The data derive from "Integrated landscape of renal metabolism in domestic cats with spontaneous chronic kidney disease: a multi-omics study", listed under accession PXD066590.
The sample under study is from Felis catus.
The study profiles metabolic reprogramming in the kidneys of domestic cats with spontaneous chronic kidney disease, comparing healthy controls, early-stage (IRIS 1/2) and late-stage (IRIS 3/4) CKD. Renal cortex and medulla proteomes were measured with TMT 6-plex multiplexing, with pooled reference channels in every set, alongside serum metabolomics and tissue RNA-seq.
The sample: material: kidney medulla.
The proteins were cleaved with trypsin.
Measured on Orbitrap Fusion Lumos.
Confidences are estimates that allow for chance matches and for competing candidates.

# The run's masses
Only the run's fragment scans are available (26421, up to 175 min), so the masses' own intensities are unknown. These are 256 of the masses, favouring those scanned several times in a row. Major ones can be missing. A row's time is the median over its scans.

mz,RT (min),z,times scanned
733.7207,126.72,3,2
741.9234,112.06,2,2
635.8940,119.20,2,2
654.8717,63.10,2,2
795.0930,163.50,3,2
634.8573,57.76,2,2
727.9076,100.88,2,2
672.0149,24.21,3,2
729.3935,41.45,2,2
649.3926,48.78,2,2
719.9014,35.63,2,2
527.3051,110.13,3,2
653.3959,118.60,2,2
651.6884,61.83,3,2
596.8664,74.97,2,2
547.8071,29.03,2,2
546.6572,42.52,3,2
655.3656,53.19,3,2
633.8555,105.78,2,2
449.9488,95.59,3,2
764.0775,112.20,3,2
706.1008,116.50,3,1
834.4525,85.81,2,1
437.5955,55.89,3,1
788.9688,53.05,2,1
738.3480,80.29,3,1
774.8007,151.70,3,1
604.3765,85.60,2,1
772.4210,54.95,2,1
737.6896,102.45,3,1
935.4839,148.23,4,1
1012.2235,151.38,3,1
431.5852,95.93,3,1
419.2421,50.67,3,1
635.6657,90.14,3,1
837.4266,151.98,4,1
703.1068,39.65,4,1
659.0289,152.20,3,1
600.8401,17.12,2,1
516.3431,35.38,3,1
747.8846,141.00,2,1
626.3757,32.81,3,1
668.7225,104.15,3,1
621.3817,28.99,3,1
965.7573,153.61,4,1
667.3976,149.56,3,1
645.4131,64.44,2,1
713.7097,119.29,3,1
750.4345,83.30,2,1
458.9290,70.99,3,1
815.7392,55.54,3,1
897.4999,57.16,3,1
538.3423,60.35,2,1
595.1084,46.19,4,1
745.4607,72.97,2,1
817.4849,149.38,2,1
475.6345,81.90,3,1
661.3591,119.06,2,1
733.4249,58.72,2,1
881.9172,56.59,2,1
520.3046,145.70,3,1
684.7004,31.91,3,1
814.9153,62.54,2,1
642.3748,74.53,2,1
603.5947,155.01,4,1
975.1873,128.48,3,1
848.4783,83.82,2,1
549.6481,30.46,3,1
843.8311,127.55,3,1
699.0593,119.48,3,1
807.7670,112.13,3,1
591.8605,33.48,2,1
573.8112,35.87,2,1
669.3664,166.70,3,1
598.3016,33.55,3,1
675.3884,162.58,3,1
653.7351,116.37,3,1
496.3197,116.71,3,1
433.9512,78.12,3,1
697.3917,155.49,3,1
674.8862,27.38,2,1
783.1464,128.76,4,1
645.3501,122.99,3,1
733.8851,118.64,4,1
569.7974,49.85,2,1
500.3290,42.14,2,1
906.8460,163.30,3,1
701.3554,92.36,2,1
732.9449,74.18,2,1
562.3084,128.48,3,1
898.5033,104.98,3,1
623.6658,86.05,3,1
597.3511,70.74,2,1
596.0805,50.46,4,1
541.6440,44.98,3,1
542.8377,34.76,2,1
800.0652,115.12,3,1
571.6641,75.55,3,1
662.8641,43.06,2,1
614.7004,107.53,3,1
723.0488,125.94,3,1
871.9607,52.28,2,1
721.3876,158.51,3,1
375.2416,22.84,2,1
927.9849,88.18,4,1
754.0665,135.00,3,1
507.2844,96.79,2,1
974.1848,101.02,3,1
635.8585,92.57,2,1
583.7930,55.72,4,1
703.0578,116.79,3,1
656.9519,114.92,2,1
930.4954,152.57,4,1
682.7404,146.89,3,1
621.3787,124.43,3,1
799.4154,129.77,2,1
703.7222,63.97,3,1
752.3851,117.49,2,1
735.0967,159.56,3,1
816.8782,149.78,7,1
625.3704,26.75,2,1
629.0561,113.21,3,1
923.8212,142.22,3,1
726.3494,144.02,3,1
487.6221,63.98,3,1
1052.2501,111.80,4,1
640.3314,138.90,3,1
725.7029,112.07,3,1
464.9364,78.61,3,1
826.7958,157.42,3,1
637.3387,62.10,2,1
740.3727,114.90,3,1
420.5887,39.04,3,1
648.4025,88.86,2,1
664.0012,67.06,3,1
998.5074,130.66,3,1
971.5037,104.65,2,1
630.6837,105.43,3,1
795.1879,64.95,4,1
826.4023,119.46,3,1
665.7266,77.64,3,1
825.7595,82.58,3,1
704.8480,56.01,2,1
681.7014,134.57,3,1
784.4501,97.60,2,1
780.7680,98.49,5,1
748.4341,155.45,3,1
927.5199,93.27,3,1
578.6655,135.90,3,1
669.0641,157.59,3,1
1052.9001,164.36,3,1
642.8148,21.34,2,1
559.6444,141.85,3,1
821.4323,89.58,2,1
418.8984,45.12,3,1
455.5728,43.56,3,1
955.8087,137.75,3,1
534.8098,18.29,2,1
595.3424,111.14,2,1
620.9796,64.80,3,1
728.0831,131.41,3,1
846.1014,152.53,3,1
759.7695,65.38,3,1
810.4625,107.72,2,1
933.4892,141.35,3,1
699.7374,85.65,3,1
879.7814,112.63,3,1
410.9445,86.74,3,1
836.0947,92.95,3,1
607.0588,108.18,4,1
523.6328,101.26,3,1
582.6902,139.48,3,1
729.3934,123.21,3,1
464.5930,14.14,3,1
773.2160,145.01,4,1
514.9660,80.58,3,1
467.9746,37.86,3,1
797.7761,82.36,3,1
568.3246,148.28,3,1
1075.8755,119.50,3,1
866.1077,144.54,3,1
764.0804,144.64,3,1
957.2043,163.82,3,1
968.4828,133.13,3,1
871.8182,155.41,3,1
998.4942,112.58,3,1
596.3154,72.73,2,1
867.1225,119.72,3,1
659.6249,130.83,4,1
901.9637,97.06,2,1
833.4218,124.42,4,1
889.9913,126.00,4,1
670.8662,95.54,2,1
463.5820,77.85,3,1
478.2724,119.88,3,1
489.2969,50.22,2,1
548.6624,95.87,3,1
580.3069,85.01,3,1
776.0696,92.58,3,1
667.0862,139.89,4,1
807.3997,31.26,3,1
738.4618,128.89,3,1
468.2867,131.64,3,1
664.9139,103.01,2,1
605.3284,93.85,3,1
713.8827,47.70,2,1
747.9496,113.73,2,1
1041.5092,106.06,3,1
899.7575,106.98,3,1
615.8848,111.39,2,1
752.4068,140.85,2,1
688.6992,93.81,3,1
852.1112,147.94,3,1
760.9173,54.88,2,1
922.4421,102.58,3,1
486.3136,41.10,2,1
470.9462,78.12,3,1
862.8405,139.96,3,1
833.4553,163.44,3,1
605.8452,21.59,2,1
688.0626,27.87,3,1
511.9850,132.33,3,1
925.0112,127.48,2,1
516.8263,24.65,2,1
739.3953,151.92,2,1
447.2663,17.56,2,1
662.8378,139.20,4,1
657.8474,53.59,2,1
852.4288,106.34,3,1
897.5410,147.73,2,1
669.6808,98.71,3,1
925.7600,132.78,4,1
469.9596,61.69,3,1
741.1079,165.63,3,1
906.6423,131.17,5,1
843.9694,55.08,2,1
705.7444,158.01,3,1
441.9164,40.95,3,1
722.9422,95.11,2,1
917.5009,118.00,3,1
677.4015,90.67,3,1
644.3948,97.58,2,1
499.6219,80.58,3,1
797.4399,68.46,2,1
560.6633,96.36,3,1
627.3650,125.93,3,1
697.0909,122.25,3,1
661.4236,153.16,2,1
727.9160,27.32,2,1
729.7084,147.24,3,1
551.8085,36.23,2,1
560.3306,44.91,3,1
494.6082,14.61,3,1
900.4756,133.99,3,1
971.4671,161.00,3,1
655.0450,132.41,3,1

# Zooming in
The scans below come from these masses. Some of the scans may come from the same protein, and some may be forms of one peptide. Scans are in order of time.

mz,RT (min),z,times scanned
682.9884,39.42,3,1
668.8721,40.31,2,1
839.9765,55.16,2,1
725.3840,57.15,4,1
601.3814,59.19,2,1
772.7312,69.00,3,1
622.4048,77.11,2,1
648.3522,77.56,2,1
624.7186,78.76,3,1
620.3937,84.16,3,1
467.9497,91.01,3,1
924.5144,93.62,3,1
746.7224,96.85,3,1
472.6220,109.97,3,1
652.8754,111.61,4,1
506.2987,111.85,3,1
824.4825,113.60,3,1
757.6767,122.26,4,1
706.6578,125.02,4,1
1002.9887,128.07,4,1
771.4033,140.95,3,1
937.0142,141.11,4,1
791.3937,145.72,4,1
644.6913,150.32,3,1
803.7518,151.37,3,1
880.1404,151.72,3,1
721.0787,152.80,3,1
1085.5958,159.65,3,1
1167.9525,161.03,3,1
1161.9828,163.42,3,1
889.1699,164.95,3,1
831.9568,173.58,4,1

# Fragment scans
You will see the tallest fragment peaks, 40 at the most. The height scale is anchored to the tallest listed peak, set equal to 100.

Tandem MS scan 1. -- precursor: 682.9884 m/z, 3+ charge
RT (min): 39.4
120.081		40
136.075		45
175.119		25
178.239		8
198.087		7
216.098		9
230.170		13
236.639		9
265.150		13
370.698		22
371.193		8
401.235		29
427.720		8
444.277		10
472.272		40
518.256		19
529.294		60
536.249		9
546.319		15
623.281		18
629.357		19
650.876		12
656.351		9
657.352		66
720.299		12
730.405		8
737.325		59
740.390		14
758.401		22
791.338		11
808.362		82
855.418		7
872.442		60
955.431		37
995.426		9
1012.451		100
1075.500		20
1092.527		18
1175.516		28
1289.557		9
Putative peptide: (+229.16)-GNAGQTNYGFANSTMER
Probability: 99%
Lower-ranked matches: none
From: Fatty acid synthase (FASN, A0ABI7YDG3)
Fragment annotation:
| m/z | ion |
|---|---|
| 120.081 | immonium F |
| 136.075 | immonium Y |
| 175.119 | y1 |
| 198.087 | internal-TN-H2O |
| 216.098 | internal-TN |
| 230.170 | intact tag |
| 401.235 | b2 |
| 444.277 | a3 |
| 472.272 | b3 |
| 529.294 | b4 |
| 536.249 | y4 |
| 623.281 | y5 |
| 629.357 | a5 |
| 657.352 | b5 |
| 720.299 | y6-NH3 |
| 730.405 | a6 |
| 737.325 | y6 |
| 740.390 | b6-H2O |
| 758.401 | b6 |
| 791.338 | y7-NH3 |
| 808.362 | y7 |
| 855.418 | b7-NH3 |
| 872.442 | b7 |
| 955.431 | y8 |
| 995.426 | y9-NH3 |
| 1012.451 | y9 |
| 1075.500 | b9-NH3 |
| 1092.527 | b9 |
| 1175.516 | y10 |
| 1289.557 | y11 |

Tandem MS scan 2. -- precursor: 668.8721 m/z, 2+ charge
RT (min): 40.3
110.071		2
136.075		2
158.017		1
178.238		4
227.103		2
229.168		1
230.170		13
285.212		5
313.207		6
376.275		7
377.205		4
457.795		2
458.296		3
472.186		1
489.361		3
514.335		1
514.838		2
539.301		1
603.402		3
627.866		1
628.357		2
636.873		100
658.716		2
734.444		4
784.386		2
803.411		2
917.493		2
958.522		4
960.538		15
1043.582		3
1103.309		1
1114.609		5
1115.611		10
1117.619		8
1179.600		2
Putative peptide: (+229.16)-M(+15.99)PEMNIK(+229.16)
Probability: 99%
Lower-ranked matches: none
From: PDZ domain-containing protein (AHNAK, A0ABI8ARC1)
Fragment annotation:
| m/z | ion |
|---|---|
| 230.170 | intact tag |
| 376.275 | y1 |
| 377.205 | b1 |
| 489.361 | y2 |
| 539.301 | b3-CH4SO |
| 603.402 | y3 |
| 636.873 | precursor-CH4SO^2 |
| 734.444 | y4 |
| 784.386 | b5-CH4SO |
| 960.538 | y6 |

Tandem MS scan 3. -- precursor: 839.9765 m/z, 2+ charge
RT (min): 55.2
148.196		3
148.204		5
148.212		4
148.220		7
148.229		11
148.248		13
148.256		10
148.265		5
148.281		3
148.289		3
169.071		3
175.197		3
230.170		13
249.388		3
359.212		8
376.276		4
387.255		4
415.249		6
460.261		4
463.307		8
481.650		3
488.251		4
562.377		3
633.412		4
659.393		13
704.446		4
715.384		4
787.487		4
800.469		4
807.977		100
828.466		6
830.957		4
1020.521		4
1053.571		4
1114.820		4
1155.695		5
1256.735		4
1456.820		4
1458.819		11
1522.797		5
Putative peptide: (+229.16)-ETGPTLM(+15.99)AAVSK(+229.16)
Probability: 99%
Lower-ranked matches: none
From: Fatty acid synthase (FASN, A0ABI7YDG3)
Fragment annotation:
| m/z | ion |
|---|---|
| 230.170 | intact tag |
| 359.212 | b1 |
| 376.276 | y1 |
| 460.261 | b2 |
| 463.307 | y2 |
| 562.377 | y3 |
| 633.412 | y4 |
| 704.446 | y5 |
| 715.384 | b5 |
| 787.487 | y6-CH4SO |
| 800.469 | a6 |
| 807.977 | precursor-CH4SO^2 |
| 828.466 | b6 |
| 1053.571 | b9-CH4SO |
| 1155.695 | y10-CH4SO |
| 1256.735 | y11-CH4SO |

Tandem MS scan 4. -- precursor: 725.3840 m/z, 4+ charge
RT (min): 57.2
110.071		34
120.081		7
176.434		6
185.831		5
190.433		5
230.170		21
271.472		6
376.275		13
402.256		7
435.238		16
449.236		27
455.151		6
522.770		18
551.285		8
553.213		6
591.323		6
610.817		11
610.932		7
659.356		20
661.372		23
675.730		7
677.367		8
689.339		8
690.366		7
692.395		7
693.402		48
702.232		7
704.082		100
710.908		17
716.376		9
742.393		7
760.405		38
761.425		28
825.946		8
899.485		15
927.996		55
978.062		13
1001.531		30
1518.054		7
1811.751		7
Putative peptide: (+229.16)-QATETHFGFETVSEEEK(+229.16)GGK(+229.16)
Probability: 99%
Lower-ranked matches: none
From: 2-methoxy-6-polyprenyl-1,4-benzoquinol methylase, mitochondrial (COQ5, A0ABI8A2C8)
Fragment annotation:
| m/z | ion |
|---|---|
| 110.071 | immonium H |
| 120.081 | immonium F |
| 230.170 | intact tag |
| 376.275 | y1 |
| 449.236 | b6^2 |
| 522.770 | b7^2 |
| 551.285 | b8^2 |
| 659.356 | b4 |
| 661.372 | y8^2 |
| 689.339 | b10^2 |
| 710.908 | y9^2 |
| 742.393 | b5-H2O |
| 760.405 | b5 |
| 761.425 | y10^2 |
| 825.946 | y11^2 |
| 899.485 | y12^2 |
| 927.996 | y13^2 |
| 1001.531 | y14^2 |

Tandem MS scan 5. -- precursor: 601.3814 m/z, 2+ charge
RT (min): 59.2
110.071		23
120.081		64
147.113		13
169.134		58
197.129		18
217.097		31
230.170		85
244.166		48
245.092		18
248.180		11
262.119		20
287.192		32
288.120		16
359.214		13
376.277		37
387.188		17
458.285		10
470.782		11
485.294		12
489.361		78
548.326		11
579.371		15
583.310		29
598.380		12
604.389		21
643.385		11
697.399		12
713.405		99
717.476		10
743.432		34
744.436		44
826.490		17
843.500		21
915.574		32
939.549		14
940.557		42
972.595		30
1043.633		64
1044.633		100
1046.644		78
Putative peptide: (+229.16)-GPTLDIK(+229.16)
Probability: 99%
Lower-ranked matches: none
From: PDZ domain-containing protein (AHNAK, A0ABI8ARC1)
Fragment annotation:
| m/z | ion |
|---|---|
| 230.170 | intact tag |
| 287.192 | b1 |
| 376.277 | y1 |
| 485.294 | b3 |
| 489.361 | y2 |
| 598.380 | b4 |
| 604.389 | y3 |
| 713.405 | b5 |
| 717.476 | y4 |
| 826.490 | b6 |
| 915.574 | y6 |

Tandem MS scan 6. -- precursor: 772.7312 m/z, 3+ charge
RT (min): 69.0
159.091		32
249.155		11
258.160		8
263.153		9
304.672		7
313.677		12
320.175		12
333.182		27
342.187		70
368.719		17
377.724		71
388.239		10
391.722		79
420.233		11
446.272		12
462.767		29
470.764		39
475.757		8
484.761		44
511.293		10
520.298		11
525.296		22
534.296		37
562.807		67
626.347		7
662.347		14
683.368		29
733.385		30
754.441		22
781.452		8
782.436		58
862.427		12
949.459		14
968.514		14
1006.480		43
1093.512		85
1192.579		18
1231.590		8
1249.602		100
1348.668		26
Putative peptide: (+229.16)-GTHTGVWVGVSGSEASEALSR
Probability: 99%
Lower-ranked matches: none
From: Fatty acid synthase (FASN, A0ABI7YDG3)
Fragment annotation:
| m/z | ion |
|---|---|
| 159.091 | immonium W |
| 263.153 | b3^2 |
| 304.672 | b4-H2O^2 |
| 313.677 | b4^2 |
| 333.182 | b5-H2O^2 |
| 342.187 | b5^2 |
| 388.239 | b2 |
| 391.722 | b6^2 |
| 446.272 | y4 |
| 475.757 | b7-H2O^2 |
| 484.761 | b7^2 |
| 525.296 | b3 |
| 534.296 | b8^2 |
| 562.807 | b9^2 |
| 626.347 | b4 |
| 662.347 | y6 |
| 683.368 | b5 |
| 733.385 | y7 |
| 754.441 | a6 |
| 782.436 | b6 |
| 862.427 | y8 |
| 949.459 | y9 |
| 968.514 | b7 |
| 1006.480 | y10 |
| 1093.512 | y11 |
| 1192.579 | y12 |
| 1231.590 | y13-H2O |
| 1249.602 | y13 |
| 1348.668 | y14 |

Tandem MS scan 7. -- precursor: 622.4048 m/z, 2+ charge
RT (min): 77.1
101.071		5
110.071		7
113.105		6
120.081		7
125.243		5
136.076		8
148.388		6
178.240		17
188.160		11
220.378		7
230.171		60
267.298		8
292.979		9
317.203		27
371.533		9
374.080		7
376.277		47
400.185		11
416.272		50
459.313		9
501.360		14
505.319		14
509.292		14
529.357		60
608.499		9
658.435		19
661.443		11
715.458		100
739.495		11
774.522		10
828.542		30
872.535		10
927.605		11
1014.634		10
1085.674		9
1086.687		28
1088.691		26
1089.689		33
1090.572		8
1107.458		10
Putative peptide: (+229.16)-SVLPIEK(+229.16)
Probability: 98%
Lower-ranked matches: none
From: Acyl-coenzyme A amino acid N-acyltransferase 2-like (MRPL50, A0ABI7WL16)
Fragment annotation:
| m/z | ion |
|---|---|
| 230.171 | intact tag |
| 317.203 | b1 |
| 376.277 | y1 |
| 416.272 | b2 |
| 501.360 | a3 |
| 505.319 | y2 |
| 529.357 | b3 |
| 715.458 | y4 |
| 739.495 | b5 |
| 828.542 | y5 |
| 927.605 | y6 |

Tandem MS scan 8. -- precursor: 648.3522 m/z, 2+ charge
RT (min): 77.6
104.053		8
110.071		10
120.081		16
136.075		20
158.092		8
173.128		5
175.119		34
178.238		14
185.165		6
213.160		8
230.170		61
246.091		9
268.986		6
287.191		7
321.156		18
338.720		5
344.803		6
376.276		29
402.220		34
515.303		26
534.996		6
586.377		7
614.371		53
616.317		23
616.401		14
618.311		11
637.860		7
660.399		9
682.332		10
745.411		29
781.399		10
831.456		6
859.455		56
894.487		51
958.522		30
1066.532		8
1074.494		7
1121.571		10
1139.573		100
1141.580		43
Putative peptide: (+229.16)-GDLVMNVYR
Probability: 99%
Lower-ranked matches: none
From: Fatty acid synthase (FASN, A0ABI7YDG3)
Fragment annotation:
| m/z | ion |
|---|---|
| 104.053 | immonium M |
| 136.075 | immonium Y |
| 158.092 | y1-NH3 |
| 175.119 | y1 |
| 185.165 | internal-LV-CO |
| 213.160 | internal-LV |
| 230.170 | intact tag |
| 246.091 | internal-MN |
| 287.191 | b1 |
| 321.156 | y2-NH3 |
| 402.220 | b2 |
| 515.303 | b3 |
| 586.377 | a4 |
| 614.371 | b4 |
| 682.332 | y5 |
| 745.411 | b5 |
| 781.399 | y6 |
| 831.456 | a6 |
| 859.455 | b6 |
| 894.487 | y7 |
| 958.522 | b7 |

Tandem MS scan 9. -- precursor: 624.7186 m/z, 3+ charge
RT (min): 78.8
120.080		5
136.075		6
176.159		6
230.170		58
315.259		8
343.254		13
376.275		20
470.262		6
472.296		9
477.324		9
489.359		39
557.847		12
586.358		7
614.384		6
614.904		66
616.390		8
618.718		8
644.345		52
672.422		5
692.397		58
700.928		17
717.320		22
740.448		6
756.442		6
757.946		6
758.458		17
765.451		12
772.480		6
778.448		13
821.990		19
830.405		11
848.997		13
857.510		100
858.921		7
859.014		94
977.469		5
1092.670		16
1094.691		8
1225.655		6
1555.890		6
Putative peptide: (+229.16)-LEGDLK(+229.16)GPDLK(+229.16)
Probability: 99%
Lower-ranked matches: none
From: PDZ domain-containing protein (AHNAK, A0ABI8ARC1)
Fragment annotation:
| m/z | ion |
|---|---|
| 230.170 | intact tag |
| 315.259 | a1 |
| 343.254 | b1 |
| 376.275 | y1 |
| 472.296 | b2 |
| 489.359 | y2 |
| 557.847 | b6^2 |
| 586.358 | b7^2 |
| 614.904 | y7^2 |
| 618.718 | precursor-H2O^3 |
| 644.345 | b4 |
| 672.422 | y8^2 |
| 692.397 | b9^2 |
| 700.928 | y9^2 |
| 740.448 | y5-H2O |
| 756.442 | y10-H2O^2 |
| 758.458 | y5 |
| 765.451 | y10^2 |

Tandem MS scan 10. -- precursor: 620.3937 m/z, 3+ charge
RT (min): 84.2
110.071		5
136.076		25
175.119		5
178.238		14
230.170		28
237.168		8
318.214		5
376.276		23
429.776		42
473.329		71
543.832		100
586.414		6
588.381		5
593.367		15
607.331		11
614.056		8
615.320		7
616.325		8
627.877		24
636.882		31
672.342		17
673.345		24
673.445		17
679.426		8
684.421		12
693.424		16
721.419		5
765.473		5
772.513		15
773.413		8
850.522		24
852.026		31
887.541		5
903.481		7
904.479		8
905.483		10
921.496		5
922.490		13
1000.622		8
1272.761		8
Putative peptide: (+229.16)-VK(+229.16)GDIDVSLPK(+229.16) selected as M+1
Probability: 99%
Lower-ranked matches: none
From: PDZ domain-containing protein (AHNAK, A0ABI8ARC1)
Fragment annotation:
| m/z | ion |
|---|---|
| 230.170 | intact tag |
| 237.168 | y2^2 |
| 376.276 | y1 |
| 429.776 | b4^2 |
| 473.329 | y2 |
| 543.832 | b6^2 |
| 586.414 | y3 |
| 593.367 | b7^2 |
| 614.056 | precursor-H2O^3 |
| 627.877 | b8-H2O^2 |
| 636.882 | b8^2 |
| 673.445 | y4 |
| 684.421 | b9-H2O^2 |
| 693.424 | b9^2 |
| 765.473 | y10^2 |
| 772.513 | y5 |
| 887.541 | y6 |
| 1000.622 | y7 |
| 1272.761 | b8 |

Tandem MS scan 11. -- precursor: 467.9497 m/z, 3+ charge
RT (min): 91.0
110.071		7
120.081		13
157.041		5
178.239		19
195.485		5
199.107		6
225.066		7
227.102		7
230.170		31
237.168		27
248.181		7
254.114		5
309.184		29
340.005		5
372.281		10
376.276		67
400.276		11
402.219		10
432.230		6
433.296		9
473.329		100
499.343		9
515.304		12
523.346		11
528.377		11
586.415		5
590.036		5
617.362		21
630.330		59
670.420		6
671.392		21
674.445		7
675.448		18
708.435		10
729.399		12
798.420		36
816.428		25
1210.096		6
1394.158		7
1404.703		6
Putative peptide: (+229.16)-GDIDVSLPK(+229.16)
Probability: 99%
Lower-ranked matches: none
From: PDZ domain-containing protein (AHNAK, A0ABI8ARC1)
Fragment annotation:
| m/z | ion |
|---|---|
| 230.170 | intact tag |
| 237.168 | y2^2 |
| 376.276 | y1 |
| 402.219 | b2 |
| 473.329 | y2 |
| 515.304 | b3 |
| 586.415 | y3 |
| 630.330 | b4 |
| 729.399 | b5 |
| 798.420 | b6-H2O |
| 816.428 | b6 |

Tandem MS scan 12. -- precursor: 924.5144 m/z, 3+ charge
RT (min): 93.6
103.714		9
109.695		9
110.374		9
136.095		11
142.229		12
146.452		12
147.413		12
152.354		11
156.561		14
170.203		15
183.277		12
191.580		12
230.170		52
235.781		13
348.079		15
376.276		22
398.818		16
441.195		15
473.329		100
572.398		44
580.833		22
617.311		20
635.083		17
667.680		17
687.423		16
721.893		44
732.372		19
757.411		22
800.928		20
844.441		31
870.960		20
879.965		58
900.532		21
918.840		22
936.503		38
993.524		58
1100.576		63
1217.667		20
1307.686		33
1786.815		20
Putative peptide: (+229.16)-GSGGEWK(+229.16)GPQASSALNVDVPK(+229.16)
Probability: 99%
Lower-ranked matches: none
From: PDZ domain-containing protein (AHNAK, A0ABI8ARC1)
Fragment annotation:
| m/z | ion |
|---|---|
| 230.170 | intact tag |
| 376.276 | y1 |
| 473.329 | y2 |
| 572.398 | y3 |
| 617.311 | b5 |
| 687.423 | y4 |
| 721.893 | b10^2 |
| 757.411 | b11^2 |
| 800.928 | b12^2 |
| 844.441 | b13^2 |
| 870.960 | b14-H2O^2 |
| 879.965 | b14^2 |
| 900.532 | y6 |
| 918.840 | precursor-NH3^3 |
| 936.503 | b15^2 |
| 993.524 | b16^2 |
| 1100.576 | b18^2 |
| 1217.667 | b8 |

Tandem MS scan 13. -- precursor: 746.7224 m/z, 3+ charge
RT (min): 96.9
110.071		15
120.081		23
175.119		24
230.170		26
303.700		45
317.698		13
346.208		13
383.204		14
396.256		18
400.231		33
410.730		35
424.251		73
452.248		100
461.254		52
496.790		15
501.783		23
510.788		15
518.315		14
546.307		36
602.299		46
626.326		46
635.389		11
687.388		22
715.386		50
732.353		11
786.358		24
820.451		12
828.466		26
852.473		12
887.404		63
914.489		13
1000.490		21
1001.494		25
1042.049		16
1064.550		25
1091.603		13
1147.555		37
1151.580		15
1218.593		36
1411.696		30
Putative peptide: (+229.16)-GHPLGETVAFLTC(+57.02)PEPQR
Probability: 99%
Lower-ranked matches: none
From: Fatty acid synthase (FASN, A0ABI7YDG3)
Fragment annotation:
| m/z | ion |
|---|---|
| 110.071 | immonium H |
| 120.081 | immonium F |
| 175.119 | y1 |
| 230.170 | intact tag |
| 317.698 | b4^2 |
| 346.208 | b5^2 |
| 383.204 | y3-NH3 |
| 396.256 | a2 |
| 400.231 | y3 |
| 410.730 | b6^2 |
| 424.251 | b2 |
| 452.248 | b7-H2O^2 |
| 461.254 | b7^2 |
| 501.783 | b8-H2O^2 |
| 510.788 | b8^2 |
| 546.307 | b9^2 |
| 626.326 | y5 |
| 786.358 | y6 |
| 820.451 | b6 |
| 887.404 | y7 |
| 1000.490 | y8 |
| 1001.494 | y8 iso1 |
| 1091.603 | b9 |
| 1147.555 | y9 |
| 1218.593 | y10 |

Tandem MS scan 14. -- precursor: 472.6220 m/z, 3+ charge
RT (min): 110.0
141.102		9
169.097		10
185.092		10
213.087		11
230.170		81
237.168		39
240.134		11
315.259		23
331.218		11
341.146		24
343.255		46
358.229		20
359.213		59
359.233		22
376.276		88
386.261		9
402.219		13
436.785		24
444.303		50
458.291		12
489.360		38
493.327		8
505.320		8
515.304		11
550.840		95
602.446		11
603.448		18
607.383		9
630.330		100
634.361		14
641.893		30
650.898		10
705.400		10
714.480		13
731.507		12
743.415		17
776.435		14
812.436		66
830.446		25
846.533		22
Putative peptide: (+229.16)-GDLDISIPK(+229.16)
Probability: 99%
Lower-ranked matches: none
From: PDZ domain-containing protein (AHNAK, A0ABI8ARC1)
Fragment annotation:
| m/z | ion |
|---|---|
| 230.170 | intact tag |
| 237.168 | y2^2 |
| 376.276 | y1 |
| 402.219 | b2 |
| 515.304 | b3 |
| 630.330 | b4 |
| 743.415 | b5 |
| 812.436 | b6-H2O |
| 830.446 | b6 |

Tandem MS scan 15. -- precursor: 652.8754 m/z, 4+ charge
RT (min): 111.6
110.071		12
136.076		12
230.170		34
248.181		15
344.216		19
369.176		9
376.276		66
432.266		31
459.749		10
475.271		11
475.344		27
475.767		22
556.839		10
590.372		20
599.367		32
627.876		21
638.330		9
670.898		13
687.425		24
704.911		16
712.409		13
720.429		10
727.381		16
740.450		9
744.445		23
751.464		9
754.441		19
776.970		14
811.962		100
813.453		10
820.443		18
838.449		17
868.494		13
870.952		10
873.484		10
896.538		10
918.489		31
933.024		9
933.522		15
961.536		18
Putative peptide: (+229.16)-GPEVDLK(+229.16)GPGVDIEGPDVK(+229.16)
Probability: 99%
Lower-ranked matches: none
From: PDZ domain-containing protein (AHNAK, A0ABI8ARC1)
Fragment annotation:
| m/z | ion |
|---|---|
| 230.170 | intact tag |
| 344.216 | y4^2 |
| 369.176 | internal-PGVD |
| 376.276 | y1 |
| 475.344 | y2 |
| 590.372 | y3 |
| 599.367 | b7^2 |
| 627.876 | b8^2 |
| 687.425 | y4 |
| 704.911 | b10^2 |
| 727.381 | b5 |
| 744.445 | y5 |
| 754.441 | b11^2 |
| 811.962 | b12^2 |
| 873.484 | y6 |
| 933.024 | b14^2 |
| 933.522 | b14^2 iso1 |
| 961.536 | b15^2 |

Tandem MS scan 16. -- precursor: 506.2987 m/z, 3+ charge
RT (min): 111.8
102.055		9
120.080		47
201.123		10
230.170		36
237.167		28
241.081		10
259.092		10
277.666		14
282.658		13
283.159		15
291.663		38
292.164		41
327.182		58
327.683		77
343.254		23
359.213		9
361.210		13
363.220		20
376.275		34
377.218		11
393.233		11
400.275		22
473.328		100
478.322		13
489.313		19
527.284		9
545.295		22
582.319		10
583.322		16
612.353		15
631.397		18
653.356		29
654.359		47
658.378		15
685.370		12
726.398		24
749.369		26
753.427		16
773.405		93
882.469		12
Putative peptide: (+229.16)-MPSLDISAPK(+229.16)
Probability: 99%
Lower-ranked matches: none
From: PDZ domain-containing protein (AHNAK, A0ABI8ARC1)
Fragment annotation:
| m/z | ion |
|---|---|
| 230.170 | intact tag |
| 237.167 | y2^2 |
| 361.210 | b1 |
| 376.275 | y1 |
| 473.328 | y2 |
| 527.284 | b3-H2O |
| 545.295 | b3 |
| 631.397 | y4 |
| 658.378 | b4 |
| 773.405 | b5 |

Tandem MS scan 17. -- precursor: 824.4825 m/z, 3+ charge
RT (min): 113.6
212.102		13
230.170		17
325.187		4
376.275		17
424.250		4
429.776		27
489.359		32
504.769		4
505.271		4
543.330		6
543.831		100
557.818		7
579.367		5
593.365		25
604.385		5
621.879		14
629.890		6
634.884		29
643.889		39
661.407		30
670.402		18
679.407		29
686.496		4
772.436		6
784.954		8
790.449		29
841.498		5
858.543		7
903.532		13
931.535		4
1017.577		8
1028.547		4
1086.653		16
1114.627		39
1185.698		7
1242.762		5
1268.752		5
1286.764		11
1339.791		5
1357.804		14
Putative peptide: (+229.16)-VK(+229.16)GDLDVTAPNLEGDLK(+229.16)
Probability: 99%
Lower-ranked matches: none
From: PDZ domain-containing protein (AHNAK, A0ABI8ARC1)
Fragment annotation:
| m/z | ion |
|---|---|
| 212.102 | internal-PN |
| 230.170 | intact tag |
| 325.187 | internal-PNL |
| 376.275 | y1 |
| 429.776 | b4^2 |
| 489.359 | y2 |
| 543.831 | b6^2 |
| 557.818 | y8^2 |
| 593.365 | b7^2 |
| 604.385 | y3 |
| 634.884 | b8-H2O^2 |
| 643.889 | b8^2 |
| 661.407 | y4 |
| 670.402 | b9-H2O^2 |
| 679.407 | b9^2 |
| 686.496 | b2 |
| 772.436 | y5-H2O |
| 784.954 | b11^2 |
| 790.449 | y5 |
| 841.498 | b12^2 |
| 858.543 | b4 |
| 903.532 | y6 |
| 1017.577 | y7 |
| 1086.653 | b6 |
| 1114.627 | y8 |
| 1268.752 | b8-H2O |
| 1286.764 | b8 |
| 1339.791 | b9-H2O |
| 1357.804 | b9 |

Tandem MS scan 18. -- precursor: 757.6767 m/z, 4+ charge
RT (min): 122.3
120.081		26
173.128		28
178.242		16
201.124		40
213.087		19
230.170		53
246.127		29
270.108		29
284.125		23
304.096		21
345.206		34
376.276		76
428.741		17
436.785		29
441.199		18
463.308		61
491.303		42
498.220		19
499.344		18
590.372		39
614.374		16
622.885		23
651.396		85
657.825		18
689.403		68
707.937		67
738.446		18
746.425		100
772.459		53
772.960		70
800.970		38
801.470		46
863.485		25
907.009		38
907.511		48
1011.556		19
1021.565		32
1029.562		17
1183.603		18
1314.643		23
Putative peptide: (+229.16)-LK(+229.16)GDVSSVGLEGPDIDLQGPESK(+229.16)
Probability: 99%
Lower-ranked matches: none
From: PDZ domain-containing protein (AHNAK, A0ABI8ARC1)
Fragment annotation:
| m/z | ion |
|---|---|
| 213.087 | internal-PD |
| 230.170 | intact tag |
| 270.108 | internal-GPD |
| 284.125 | internal-EGP |
| 345.206 | y4^2 |
| 376.276 | y1 |
| 428.741 | y6-H2O^2 |
| 436.785 | b4^2 |
| 441.199 | internal-PDID |
| 463.308 | y2 |
| 614.374 | b8-NH3^2 |
| 622.885 | b8^2 |
| 651.396 | b9^2 |
| 689.403 | y4 |
| 707.937 | b10^2 |
| 746.425 | y5 |
| 772.459 | b11^2 |
| 772.960 | b11^2 iso1 |
| 800.970 | b12^2 |
| 801.470 | b12^2 iso1 |
| 907.009 | b14^2 |
| 907.511 | b14^2 iso1 |

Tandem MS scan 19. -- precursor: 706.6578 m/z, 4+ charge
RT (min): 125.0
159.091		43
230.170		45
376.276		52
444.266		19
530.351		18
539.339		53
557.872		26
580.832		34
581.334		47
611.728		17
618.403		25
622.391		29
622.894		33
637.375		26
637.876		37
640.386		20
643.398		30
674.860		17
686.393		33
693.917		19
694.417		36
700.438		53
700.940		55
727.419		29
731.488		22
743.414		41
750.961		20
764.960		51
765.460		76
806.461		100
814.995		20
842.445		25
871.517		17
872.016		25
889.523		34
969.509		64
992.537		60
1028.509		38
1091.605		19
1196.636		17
Putative peptide: (+229.16)-VDIEGPEINVEGVEGGLK(+229.16)GPK(+229.16)
Probability: 99%
Lower-ranked matches: none
From: PDZ domain-containing protein (AHNAK, A0ABI8ARC1)
Fragment annotation:
| m/z | ion |
|---|---|
| 230.170 | intact tag |
| 376.276 | y1 |
| 444.266 | b2 |
| 530.351 | y3 |
| 539.339 | b3-H2O |
| 557.872 | y7^2 |
| 622.391 | y8^2 |
| 622.894 | y8^2 iso1 |
| 686.393 | b4 |
| 700.438 | y10^2 |
| 700.940 | y10^2 iso1 |
| 743.414 | b5 |
| 764.960 | y11^2 |
| 765.460 | y11^2 iso1 |
| 871.517 | y13^2 |
| 872.016 | y13^2 iso1 |
| 969.509 | b7 |
| 1196.636 | b9 |
Probably co-isolated: (+229.16)-VLNSYWVGEDSTYK(+229.16), charge 3, m/z 707.04; its peaks: y3 640.386, b4 643.398, y4 727.419, b5 806.461, y5 842.445, b6 992.537, y7 1028.509, b7 1091.605

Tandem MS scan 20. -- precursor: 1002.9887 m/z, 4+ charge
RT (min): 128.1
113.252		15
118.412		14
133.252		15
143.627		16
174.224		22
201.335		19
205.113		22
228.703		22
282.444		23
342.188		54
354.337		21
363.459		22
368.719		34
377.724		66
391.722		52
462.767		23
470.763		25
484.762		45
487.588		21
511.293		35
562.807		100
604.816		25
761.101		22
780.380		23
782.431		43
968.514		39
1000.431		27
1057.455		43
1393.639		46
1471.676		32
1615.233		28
Relative to scan 6, the neutral mass is about 1692.75 Da heavier. Recurring here: that scan's b5^2, b6, b6^2, b7, b7^2 and b9^2.
Putative peptide: (+229.16)-GTHTGVWVGVSGSEASEALSRDPETLVGYSMVGC(+57.02)QR
Probability: 60%
Lower-ranked matches: none
From: Fatty acid synthase (FASN, A0ABI7YDG3), if the peptide is right
Fragment annotation:
| m/z | ion |
|---|---|
| 342.188 | b5^2 |
| 391.722 | b6^2 |
| 484.762 | b7^2 |
| 562.807 | b9^2 |
| 782.431 | b6 |
| 968.514 | b7 |
| 1000.431 | y8 |
| 1057.455 | y9 |
| 1393.639 | y26^2 |
| 1471.676 | y28^2 |

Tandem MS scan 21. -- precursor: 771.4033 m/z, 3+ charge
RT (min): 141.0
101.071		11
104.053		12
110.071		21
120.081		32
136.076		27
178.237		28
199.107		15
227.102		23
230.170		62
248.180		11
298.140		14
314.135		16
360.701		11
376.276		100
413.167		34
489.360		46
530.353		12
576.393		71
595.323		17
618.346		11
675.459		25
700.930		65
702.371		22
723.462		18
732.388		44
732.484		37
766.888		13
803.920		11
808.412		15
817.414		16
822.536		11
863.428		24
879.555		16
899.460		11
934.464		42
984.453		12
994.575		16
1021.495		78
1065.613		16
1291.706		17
Putative peptide: (+229.16)-GPSFNMASPEADFGVSLK(+229.16)
Probability: 99%
Lower-ranked matches: none
From: PDZ domain-containing protein (AHNAK, A0ABI8ARC1)
Fragment annotation:
| m/z | ion |
|---|---|
| 104.053 | immonium M |
| 120.081 | immonium F |
| 199.107 | internal-PE-CO |
| 227.102 | internal-PE |
| 230.170 | intact tag |
| 298.140 | internal-PEA |
| 314.135 | internal-SPE |
| 376.276 | y1 |
| 413.167 | internal-PEAD |
| 489.360 | y2 |
| 576.393 | y3 |
| 618.346 | b4 |
| 675.459 | y4 |
| 732.388 | b5 |
| 732.484 | y5 |
| 863.428 | b6 |
| 879.555 | y6 |
| 934.464 | b7 |
| 994.575 | y7 |
| 1021.495 | b8 |
| 1065.613 | y8 |
| 1291.706 | y10 |

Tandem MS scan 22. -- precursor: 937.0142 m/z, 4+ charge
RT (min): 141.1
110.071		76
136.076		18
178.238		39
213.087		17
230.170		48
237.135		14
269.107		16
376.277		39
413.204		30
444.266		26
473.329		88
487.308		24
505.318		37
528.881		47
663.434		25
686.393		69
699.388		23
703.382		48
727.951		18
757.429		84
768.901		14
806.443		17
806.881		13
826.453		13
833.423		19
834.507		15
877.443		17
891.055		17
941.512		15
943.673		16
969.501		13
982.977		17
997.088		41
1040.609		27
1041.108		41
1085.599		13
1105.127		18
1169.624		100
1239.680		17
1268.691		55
Putative peptide: (+229.16)-VDLEAPSLDVHMESPDINVEGPDIK(+229.16)IPK(+229.16)
Probability: 99%
Lower-ranked matches: none
From: PDZ domain-containing protein (AHNAK, A0ABI8ARC1)
Fragment annotation:
| m/z | ion |
|---|---|
| 110.071 | immonium H |
| 213.087 | internal-PD |
| 230.170 | intact tag |
| 237.135 | internal-VH |
| 269.107 | internal-HM |
| 376.277 | y1 |
| 413.204 | internal-PSLD |
| 444.266 | b2 |
| 473.329 | y2 |
| 528.881 | y5^2 |
| 663.434 | y8^2 |
| 686.393 | b4 |
| 703.382 | b11^2 |
| 727.951 | y9^2 |
| 757.429 | b5 |
| 768.901 | b12^2 |
| 826.453 | y18^3 |
| 833.423 | b13^2 |
| 834.507 | y11^2 |
| 891.055 | y12^2 |
| 941.512 | b7 |
| 943.673 | y4 |
| 982.977 | b16^2 |
| 997.088 | y14^2 |
| 1040.609 | y15^2 |
| 1041.108 | y15^2 iso1 |
| 1105.127 | y16^2 |
| 1169.624 | b9 |
| 1268.691 | b10 |

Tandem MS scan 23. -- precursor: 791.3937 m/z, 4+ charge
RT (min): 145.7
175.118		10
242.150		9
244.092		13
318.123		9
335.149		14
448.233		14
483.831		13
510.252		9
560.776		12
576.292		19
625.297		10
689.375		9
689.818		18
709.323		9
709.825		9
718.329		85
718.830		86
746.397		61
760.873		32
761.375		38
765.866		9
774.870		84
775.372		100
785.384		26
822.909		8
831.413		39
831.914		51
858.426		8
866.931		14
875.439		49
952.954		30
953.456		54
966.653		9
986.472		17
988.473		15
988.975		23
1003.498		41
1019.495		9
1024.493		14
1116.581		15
Putative peptide: (+229.16)-FC(+57.02)FTPHTEEGLLAGDAALQEGLQLC(+57.02)R
Probability: 99%
Lower-ranked matches: none
From: Fatty acid synthase (FASN, A0ABI7YDG3)
Fragment annotation:
| m/z | ion |
|---|---|
| 175.118 | y1 |
| 242.150 | internal-LQ |
| 244.092 | internal-AGD |
| 318.123 | y2-NH3 |
| 335.149 | y2 |
| 448.233 | y3 |
| 510.252 | b6^2 |
| 560.776 | b7^2 |
| 576.292 | y4 |
| 625.297 | b8^2 |
| 689.375 | y5 |
| 689.818 | b9^2 |
| 709.323 | b10-H2O^2 |
| 709.825 | b10-H2O^2 iso1 |
| 718.329 | b10^2 |
| 718.830 | b10^2 iso1 |
| 746.397 | y6 |
| 765.866 | b11-H2O^2 |
| 774.870 | b11^2 |
| 775.372 | b11^2 iso1 |
| 785.384 | b4 |
| 831.413 | b12^2 |
| 831.914 | b12^2 iso1 |
| 866.931 | b13^2 |
| 875.439 | y7 |
| 952.954 | b15^2 |
| 953.456 | b15^2 iso1 |
| 986.472 | y8-NH3 |
| 988.473 | b16^2 |
| 988.975 | b16^2 iso1 |
| 1003.498 | y8 |
| 1019.495 | b6 |
| 1116.581 | y9 |

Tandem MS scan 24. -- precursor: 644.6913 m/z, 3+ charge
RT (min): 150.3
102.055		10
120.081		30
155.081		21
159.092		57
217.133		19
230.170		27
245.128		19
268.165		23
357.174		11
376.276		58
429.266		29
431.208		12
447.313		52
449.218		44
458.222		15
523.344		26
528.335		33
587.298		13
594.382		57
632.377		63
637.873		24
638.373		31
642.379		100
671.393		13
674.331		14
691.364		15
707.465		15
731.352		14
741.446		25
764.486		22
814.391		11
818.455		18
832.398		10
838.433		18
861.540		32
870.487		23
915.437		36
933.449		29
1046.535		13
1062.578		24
Putative peptide: AAGVNVEPFWPGLFAK(+229.16)
Probability: 90%
Lower-ranked matches: none
From: Large ribosomal subunit protein P1 (A0ABI7XUW7)
Fragment annotation:
| m/z | ion |
|---|---|
| 102.055 | immonium E |
| 120.081 | immonium F |
| 159.092 | immonium W |
| 230.170 | intact tag |
| 268.165 | internal-PGL |
| 376.276 | y1 |
| 431.208 | internal-PFW |
| 447.313 | y2 |
| 594.382 | y3 |
| 707.465 | y4 |
| 764.486 | y5 |
| 861.540 | y6 |

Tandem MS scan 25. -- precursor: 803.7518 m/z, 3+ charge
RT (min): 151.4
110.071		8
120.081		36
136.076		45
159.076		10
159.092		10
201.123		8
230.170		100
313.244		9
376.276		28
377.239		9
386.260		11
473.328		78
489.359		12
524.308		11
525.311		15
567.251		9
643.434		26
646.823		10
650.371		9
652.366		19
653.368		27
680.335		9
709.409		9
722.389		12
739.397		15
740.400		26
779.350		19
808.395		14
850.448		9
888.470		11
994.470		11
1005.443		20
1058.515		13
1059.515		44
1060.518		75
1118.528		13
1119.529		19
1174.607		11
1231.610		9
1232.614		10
Putative peptide: HTDNVIQWLNAMDDIGLPK(+229.16)
Probability: 90%
Lower-ranked matches: none
From: IQ motif containing GTPase activating protein 1 (IQGAP1, A0ABI7Y4J9)
Fragment annotation:
| m/z | ion |
|---|---|
| 110.071 | immonium H |
| 159.092 | immonium W |
| 230.170 | intact tag |
| 376.276 | y1 |
| 473.328 | y2 |
| 567.251 | b5 |
| 643.434 | y4 |
| 646.823 | b11^2 |
| 680.335 | b6 |
| 808.395 | b7 |
| 994.470 | b8 |

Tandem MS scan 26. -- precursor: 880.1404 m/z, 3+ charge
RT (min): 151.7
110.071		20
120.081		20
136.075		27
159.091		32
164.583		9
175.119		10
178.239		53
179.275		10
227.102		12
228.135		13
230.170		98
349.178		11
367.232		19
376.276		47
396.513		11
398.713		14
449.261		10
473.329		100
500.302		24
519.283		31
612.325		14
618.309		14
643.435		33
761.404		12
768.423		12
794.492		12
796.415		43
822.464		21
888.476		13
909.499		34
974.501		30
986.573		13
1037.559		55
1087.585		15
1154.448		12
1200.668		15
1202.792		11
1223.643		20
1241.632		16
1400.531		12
Relative to scan 25, the neutral mass is about 229.17 Da heavier. Shared peaks include scan 25's y1, y2 and y4. Shifted by that mass, divided by the ion's charge: scan 25's b5 to 796.415, b6 to 909.499, b7 to 1037.559, b8 to 1223.643, b11^2 to 761.404.
Putative peptide: (+229.16)-HTDNVIQWLNAMDDIGLPK(+229.16)
Probability: 99%
Lower-ranked matches: none
From: IQ motif containing GTPase activating protein 1 (IQGAP1, A0ABI7Y4J9)
Fragment annotation:
| m/z | ion |
|---|---|
| 110.071 | immonium H |
| 159.091 | immonium W |
| 228.135 | internal-LN |
| 230.170 | intact tag |
| 349.178 | b4^2 |
| 367.232 | b1 |
| 376.276 | y1 |
| 398.713 | b5^2 |
| 473.329 | y2 |
| 519.283 | b7^2 |
| 612.325 | b8^2 |
| 643.435 | y4 |
| 761.404 | b11^2 |
| 768.423 | a5 |
| 796.415 | b5 |
| 909.499 | b6 |
| 986.573 | y7 |
| 1037.559 | b7 |
| 1223.643 | b8 |

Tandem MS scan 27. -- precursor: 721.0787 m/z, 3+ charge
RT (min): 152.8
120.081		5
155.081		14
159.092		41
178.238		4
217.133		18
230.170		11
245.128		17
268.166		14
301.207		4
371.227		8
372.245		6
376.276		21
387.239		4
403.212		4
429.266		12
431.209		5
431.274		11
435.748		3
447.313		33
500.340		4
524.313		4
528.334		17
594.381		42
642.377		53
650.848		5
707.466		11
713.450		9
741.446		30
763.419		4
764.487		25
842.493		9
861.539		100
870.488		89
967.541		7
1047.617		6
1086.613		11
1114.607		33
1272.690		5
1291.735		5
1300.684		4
Compared with scan 24, the neutral mass is about 229.16 Da heavier. Shared peaks include scan 24's y1, y2, y3, y4, y5 and y6.
Putative peptide: (+229.16)-AAGVNVEPFWPGLFAK(+229.16)
Probability: 99%
Lower-ranked matches: none
From: Large ribosomal subunit protein P1 (A0ABI7XUW7)
Fragment annotation:
| m/z | ion |
|---|---|
| 120.081 | immonium F |
| 155.081 | internal-PG |
| 159.092 | immonium W |
| 217.133 | internal-PF-CO |
| 230.170 | intact tag |
| 245.128 | internal-PF |
| 268.166 | internal-PGL |
| 301.207 | b1 |
| 372.245 | b2 |
| 376.276 | y1 |
| 429.266 | b3 |
| 431.209 | internal-PFW |
| 431.274 | y6^2 |
| 447.313 | y2 |
| 500.340 | a4 |
| 524.313 | y7^2 |
| 528.334 | b4 |
| 594.381 | y3 |
| 642.377 | b5 |
| 707.466 | y4 |
| 713.450 | a6 |
| 741.446 | b6 |
| 764.487 | y5 |
| 842.493 | a7 |
| 861.539 | y6 |
| 870.488 | b7 |
| 967.541 | b8 |
| 1047.617 | y7 |
| 1086.613 | a9 |
| 1114.607 | b9 |
| 1272.690 | a10 |
| 1291.735 | y9 |
| 1300.684 | b10 |

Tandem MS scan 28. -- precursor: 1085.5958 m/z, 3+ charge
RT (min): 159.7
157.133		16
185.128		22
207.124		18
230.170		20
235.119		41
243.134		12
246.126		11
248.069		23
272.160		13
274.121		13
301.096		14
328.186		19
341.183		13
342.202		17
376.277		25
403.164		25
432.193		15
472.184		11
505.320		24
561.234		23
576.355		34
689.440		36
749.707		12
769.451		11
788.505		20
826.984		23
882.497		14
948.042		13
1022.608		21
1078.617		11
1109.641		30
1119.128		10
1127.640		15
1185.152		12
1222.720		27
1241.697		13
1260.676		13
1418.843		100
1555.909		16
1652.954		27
Putative peptide: IASC(+57.02)LEVLDVFLNQPHPVLSSFVLAEK(+229.16)
Probability: 99%
Lower-ranked matches: none
From: Fatty acid synthase (FASN, A0ABI7YDG3)
Fragment annotation:
| m/z | ion |
|---|---|
| 157.133 | a2 |
| 185.128 | b2 |
| 207.124 | internal-PH-CO |
| 230.170 | intact tag |
| 235.119 | internal-PH |
| 243.134 | internal-LE |
| 246.126 | internal-C(+57.02)L-CO |
| 248.069 | internal-SC(+57.02) |
| 272.160 | b3 |
| 274.121 | internal-C(+57.02)L |
| 328.186 | internal-VLD |
| 342.202 | internal-LEV |
| 376.277 | y1 |
| 403.164 | internal-C(+57.02)LE |
| 432.193 | b4 |
| 505.320 | y2 |
| 576.355 | y3 |
| 689.440 | y4 |
| 769.451 | y12-H2O^2 |
| 788.505 | y5 |
| 826.984 | y13^2 |
| 882.497 | y14-NH3^2 |
| 948.042 | y15^2 |
| 1022.608 | y7 |
| 1109.641 | y8 |
| 1119.128 | y18-NH3^2 |
| 1127.640 | y18^2 |
| 1185.152 | y19^2 |
| 1222.720 | y9 |
| 1241.697 | y20^2 |
| 1418.843 | y11 |
| 1555.909 | y12 |
| 1652.954 | y13 |

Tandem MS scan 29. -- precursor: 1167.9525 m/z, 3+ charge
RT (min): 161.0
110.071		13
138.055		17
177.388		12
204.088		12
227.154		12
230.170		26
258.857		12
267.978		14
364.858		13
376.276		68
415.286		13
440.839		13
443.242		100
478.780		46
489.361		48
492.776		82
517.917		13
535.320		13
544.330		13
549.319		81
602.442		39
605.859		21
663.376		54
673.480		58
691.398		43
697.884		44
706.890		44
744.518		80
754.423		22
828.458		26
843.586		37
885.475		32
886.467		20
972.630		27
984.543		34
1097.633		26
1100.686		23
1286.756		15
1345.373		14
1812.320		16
Putative peptide: (+229.16)-NVTFHGVLLDSLMDEGGNSWQEVAALLK(+229.16)
Probability: 99%
Lower-ranked matches: none
From: Fatty acid synthase (FASN, A0ABI7YDG3)
Fragment annotation:
| m/z | ion |
|---|---|
| 110.071 | immonium H |
| 230.170 | intact tag |
| 376.276 | y1 |
| 415.286 | a2 |
| 443.242 | b6^2 |
| 489.361 | y2 |
| 492.776 | b7^2 |
| 544.330 | b3 |
| 549.319 | b8^2 |
| 602.442 | y3 |
| 605.859 | b9^2 |
| 663.376 | b10^2 |
| 673.480 | y4 |
| 691.398 | b4 |
| 697.884 | b11-H2O^2 |
| 706.890 | b11^2 |
| 744.518 | y5 |
| 754.423 | b12-H2O^2 |
| 828.458 | b5 |
| 843.586 | y6 |
| 885.475 | b6 |
| 886.467 | b14^2 |
| 972.630 | y7 |
| 984.543 | b7 |
| 1097.633 | b8 |
| 1100.686 | y8 |
| 1286.756 | y9 |

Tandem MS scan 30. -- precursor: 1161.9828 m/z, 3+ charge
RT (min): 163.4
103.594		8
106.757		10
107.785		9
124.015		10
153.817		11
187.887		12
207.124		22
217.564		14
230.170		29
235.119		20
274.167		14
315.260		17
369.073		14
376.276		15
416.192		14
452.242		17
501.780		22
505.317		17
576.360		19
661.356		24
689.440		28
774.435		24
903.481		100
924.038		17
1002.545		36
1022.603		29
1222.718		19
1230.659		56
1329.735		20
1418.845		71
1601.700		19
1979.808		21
Against scan 28, the neutral mass is about 229.16 Da heavier. Recurring here: that scan's y1, y2, y3, y4, y7, y9 and y11. Moved by the same mass: that scan's b4 to 661.356.
Putative peptide: (+229.16)-IASC(+57.02)LEVLDVFLNQPHPVLSSFVLAEK(+229.16)
Probability: 99%
Lower-ranked matches: none
From: Fatty acid synthase (FASN, A0ABI7YDG3)
Fragment annotation:
| m/z | ion |
|---|---|
| 207.124 | internal-PH-CO |
| 230.170 | intact tag |
| 235.119 | internal-PH |
| 315.260 | a1 |
| 376.276 | y1 |
| 505.317 | y2 |
| 576.360 | y3 |
| 661.356 | b4 |
| 689.440 | y4 |
| 774.435 | b5 |
| 903.481 | b6 |
| 1002.545 | b7 |
| 1022.603 | y7 |
| 1222.718 | y9 |
| 1230.659 | b9 |
| 1329.735 | b10 |
| 1418.845 | y11 |

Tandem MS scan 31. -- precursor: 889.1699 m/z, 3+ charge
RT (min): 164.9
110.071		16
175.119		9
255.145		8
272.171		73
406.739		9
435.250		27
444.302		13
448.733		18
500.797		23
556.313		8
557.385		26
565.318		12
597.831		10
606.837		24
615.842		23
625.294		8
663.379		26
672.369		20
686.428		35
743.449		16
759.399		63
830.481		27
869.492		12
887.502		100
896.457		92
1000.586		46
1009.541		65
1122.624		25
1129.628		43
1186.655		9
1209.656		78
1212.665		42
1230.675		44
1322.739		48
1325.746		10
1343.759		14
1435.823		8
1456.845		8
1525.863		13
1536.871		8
Putative peptide: (+229.16)-TLLEGSGLETILSIIHSSLAEPR
Probability: 99%
Lower-ranked matches: none
From: Fatty acid synthase (FASN, A0ABI7YDG3)
Fragment annotation:
| m/z | ion |
|---|---|
| 110.071 | immonium H |
| 175.119 | y1 |
| 255.145 | y2-NH3 |
| 272.171 | y2 |
| 444.302 | b2 |
| 448.733 | y8^2 |
| 557.385 | b3 |
| 672.369 | y6 |
| 686.428 | b4 |
| 743.449 | b5 |
| 759.399 | y7 |
| 830.481 | b6 |
| 869.492 | b7-H2O |
| 887.502 | b7 |
| 896.457 | y8 |
| 1000.586 | b8 |
| 1009.541 | y9 |
| 1122.624 | y10 |
| 1129.628 | b9 |
| 1209.656 | y11 |
| 1212.665 | b10-H2O |
| 1230.675 | b10 |
| 1322.739 | y12 |
| 1325.746 | b11-H2O |
| 1343.759 | b11 |
| 1435.823 | y13 |
| 1456.845 | b12 |
| 1525.863 | b13-H2O |
| 1536.871 | y14 |

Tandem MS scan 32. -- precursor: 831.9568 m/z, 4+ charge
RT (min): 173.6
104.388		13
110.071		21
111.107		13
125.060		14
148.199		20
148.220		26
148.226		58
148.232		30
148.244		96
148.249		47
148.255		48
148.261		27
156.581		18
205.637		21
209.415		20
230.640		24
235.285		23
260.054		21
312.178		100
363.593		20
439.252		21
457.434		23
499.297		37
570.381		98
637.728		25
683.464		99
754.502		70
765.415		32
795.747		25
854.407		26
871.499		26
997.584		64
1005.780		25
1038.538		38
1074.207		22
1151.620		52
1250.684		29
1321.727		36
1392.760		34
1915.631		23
Putative peptide: (+229.16)-IGGILANELSVDEAALHAAVIAINEAIDHR
Probability: 90%
Lower-ranked matches: none
From: IQ motif containing GTPase activating protein 1 (IQGAP1, A0ABI7Y4J9)
Fragment annotation:
| m/z | ion |
|---|---|
| 110.071 | immonium H |
| 312.178 | y2 |
| 570.381 | b4 |
| 683.464 | b5 |
| 754.502 | b6 |
| 765.415 | y14^2 |
| 854.407 | y7 |
| 997.584 | b8 |
| 1038.538 | y9 |
| 1151.620 | y10 |
| 1250.684 | y11 |
| 1321.727 | y12 |
| 1392.760 | y13 |

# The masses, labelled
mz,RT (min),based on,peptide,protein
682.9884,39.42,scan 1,(+229.16)-GNAGQTNYGFANSTMER,FASN
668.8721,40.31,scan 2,(+229.16)-M(+15.99)PEMNIK(+229.16),AHNAK
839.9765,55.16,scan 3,(+229.16)-ETGPTLM(+15.99)AAVSK(+229.16),FASN
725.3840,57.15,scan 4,(+229.16)-QATETHFGFETVSEEEK(+229.16)GGK(+229.16),COQ5
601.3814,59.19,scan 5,(+229.16)-GPTLDIK(+229.16),AHNAK
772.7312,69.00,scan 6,(+229.16)-GTHTGVWVGVSGSEASEALSR,FASN
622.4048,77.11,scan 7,(+229.16)-SVLPIEK(+229.16),MRPL50
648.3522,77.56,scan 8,(+229.16)-GDLVMNVYR,FASN
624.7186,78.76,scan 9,(+229.16)-LEGDLK(+229.16)GPDLK(+229.16),AHNAK
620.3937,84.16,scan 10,(+229.16)-VK(+229.16)GDIDVSLPK(+229.16) selected as M+1,AHNAK
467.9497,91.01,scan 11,(+229.16)-GDIDVSLPK(+229.16),AHNAK
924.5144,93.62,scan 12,(+229.16)-GSGGEWK(+229.16)GPQASSALNVDVPK(+229.16),AHNAK
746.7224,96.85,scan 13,(+229.16)-GHPLGETVAFLTC(+57.02)PEPQR,FASN
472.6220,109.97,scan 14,(+229.16)-GDLDISIPK(+229.16),AHNAK
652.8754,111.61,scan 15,(+229.16)-GPEVDLK(+229.16)GPGVDIEGPDVK(+229.16),AHNAK
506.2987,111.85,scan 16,(+229.16)-MPSLDISAPK(+229.16),AHNAK
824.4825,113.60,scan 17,(+229.16)-VK(+229.16)GDLDVTAPNLEGDLK(+229.16),AHNAK
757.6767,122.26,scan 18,(+229.16)-LK(+229.16)GDVSSVGLEGPDIDLQGPESK(+229.16),AHNAK
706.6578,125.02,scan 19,(+229.16)-VDIEGPEINVEGVEGGLK(+229.16)GPK(+229.16),AHNAK
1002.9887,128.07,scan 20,(+229.16)-GTHTGVWVGVSGSEASEALSRDPETLVGYSMVGC(+57.02)QR (uncertain),"FASN, if the peptide is right"
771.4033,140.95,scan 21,(+229.16)-GPSFNMASPEADFGVSLK(+229.16),AHNAK
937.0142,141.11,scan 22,(+229.16)-VDLEAPSLDVHMESPDINVEGPDIK(+229.16)IPK(+229.16),AHNAK
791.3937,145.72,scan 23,(+229.16)-FC(+57.02)FTPHTEEGLLAGDAALQEGLQLC(+57.02)R,FASN
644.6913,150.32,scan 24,AAGVNVEPFWPGLFAK(+229.16),Large ribosomal subunit protein P1 (A0ABI7XUW7)
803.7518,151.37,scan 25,HTDNVIQWLNAMDDIGLPK(+229.16),IQGAP1
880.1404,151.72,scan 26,(+229.16)-HTDNVIQWLNAMDDIGLPK(+229.16),IQGAP1
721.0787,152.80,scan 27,(+229.16)-AAGVNVEPFWPGLFAK(+229.16),Large ribosomal subunit protein P1 (A0ABI7XUW7)
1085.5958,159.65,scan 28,IASC(+57.02)LEVLDVFLNQPHPVLSSFVLAEK(+229.16),FASN
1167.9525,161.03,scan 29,(+229.16)-NVTFHGVLLDSLMDEGGNSWQEVAALLK(+229.16),FASN
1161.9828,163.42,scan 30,(+229.16)-IASC(+57.02)LEVLDVFLNQPHPVLSSFVLAEK(+229.16),FASN
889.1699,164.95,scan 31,(+229.16)-TLLEGSGLETILSIIHSSLAEPR,FASN
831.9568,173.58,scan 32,(+229.16)-IGGILANELSVDEAALHAAVIAINEAIDHR,IQGAP1

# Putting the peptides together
- Scans 1, 3, 6, 8, 13, 23, 28, 29, 30 and 31: 9 peptides of Fatty acid synthase (FASN, A0ABI7YDG3). These scans cover residues 255-275, 1272-1297, 1505-1522, 1654-1662, 1943-1970, 2022-2033, 2182-2198, 2243-2269 and 2640-2662 of its 2668 residues. Scan 20 may belong here too.
- Scans 2, 5, 9, 10, 11, 12, 14, 15, 16, 17, 18, 19, 21 and 22: 14 peptides of PDZ domain-containing protein (AHNAK, A0ABI8ARC1). These scans cover residues 806-812, 2275-2285, 3237-3243, 3416-3432, 3497-3517, 3544-3554, 4522-4530, 4739-4757, 4765-4774, 4807-4834, 5067-5089, 5415-5432 and 5462-5482 of its 5751 residues.
- Scans 25, 26 and 32: 2 peptides of IQ motif containing GTPase activating protein 1 (IQGAP1, A0ABI7Y4J9). These scans cover residues 112-130 and 202-231 of its 1657 residues.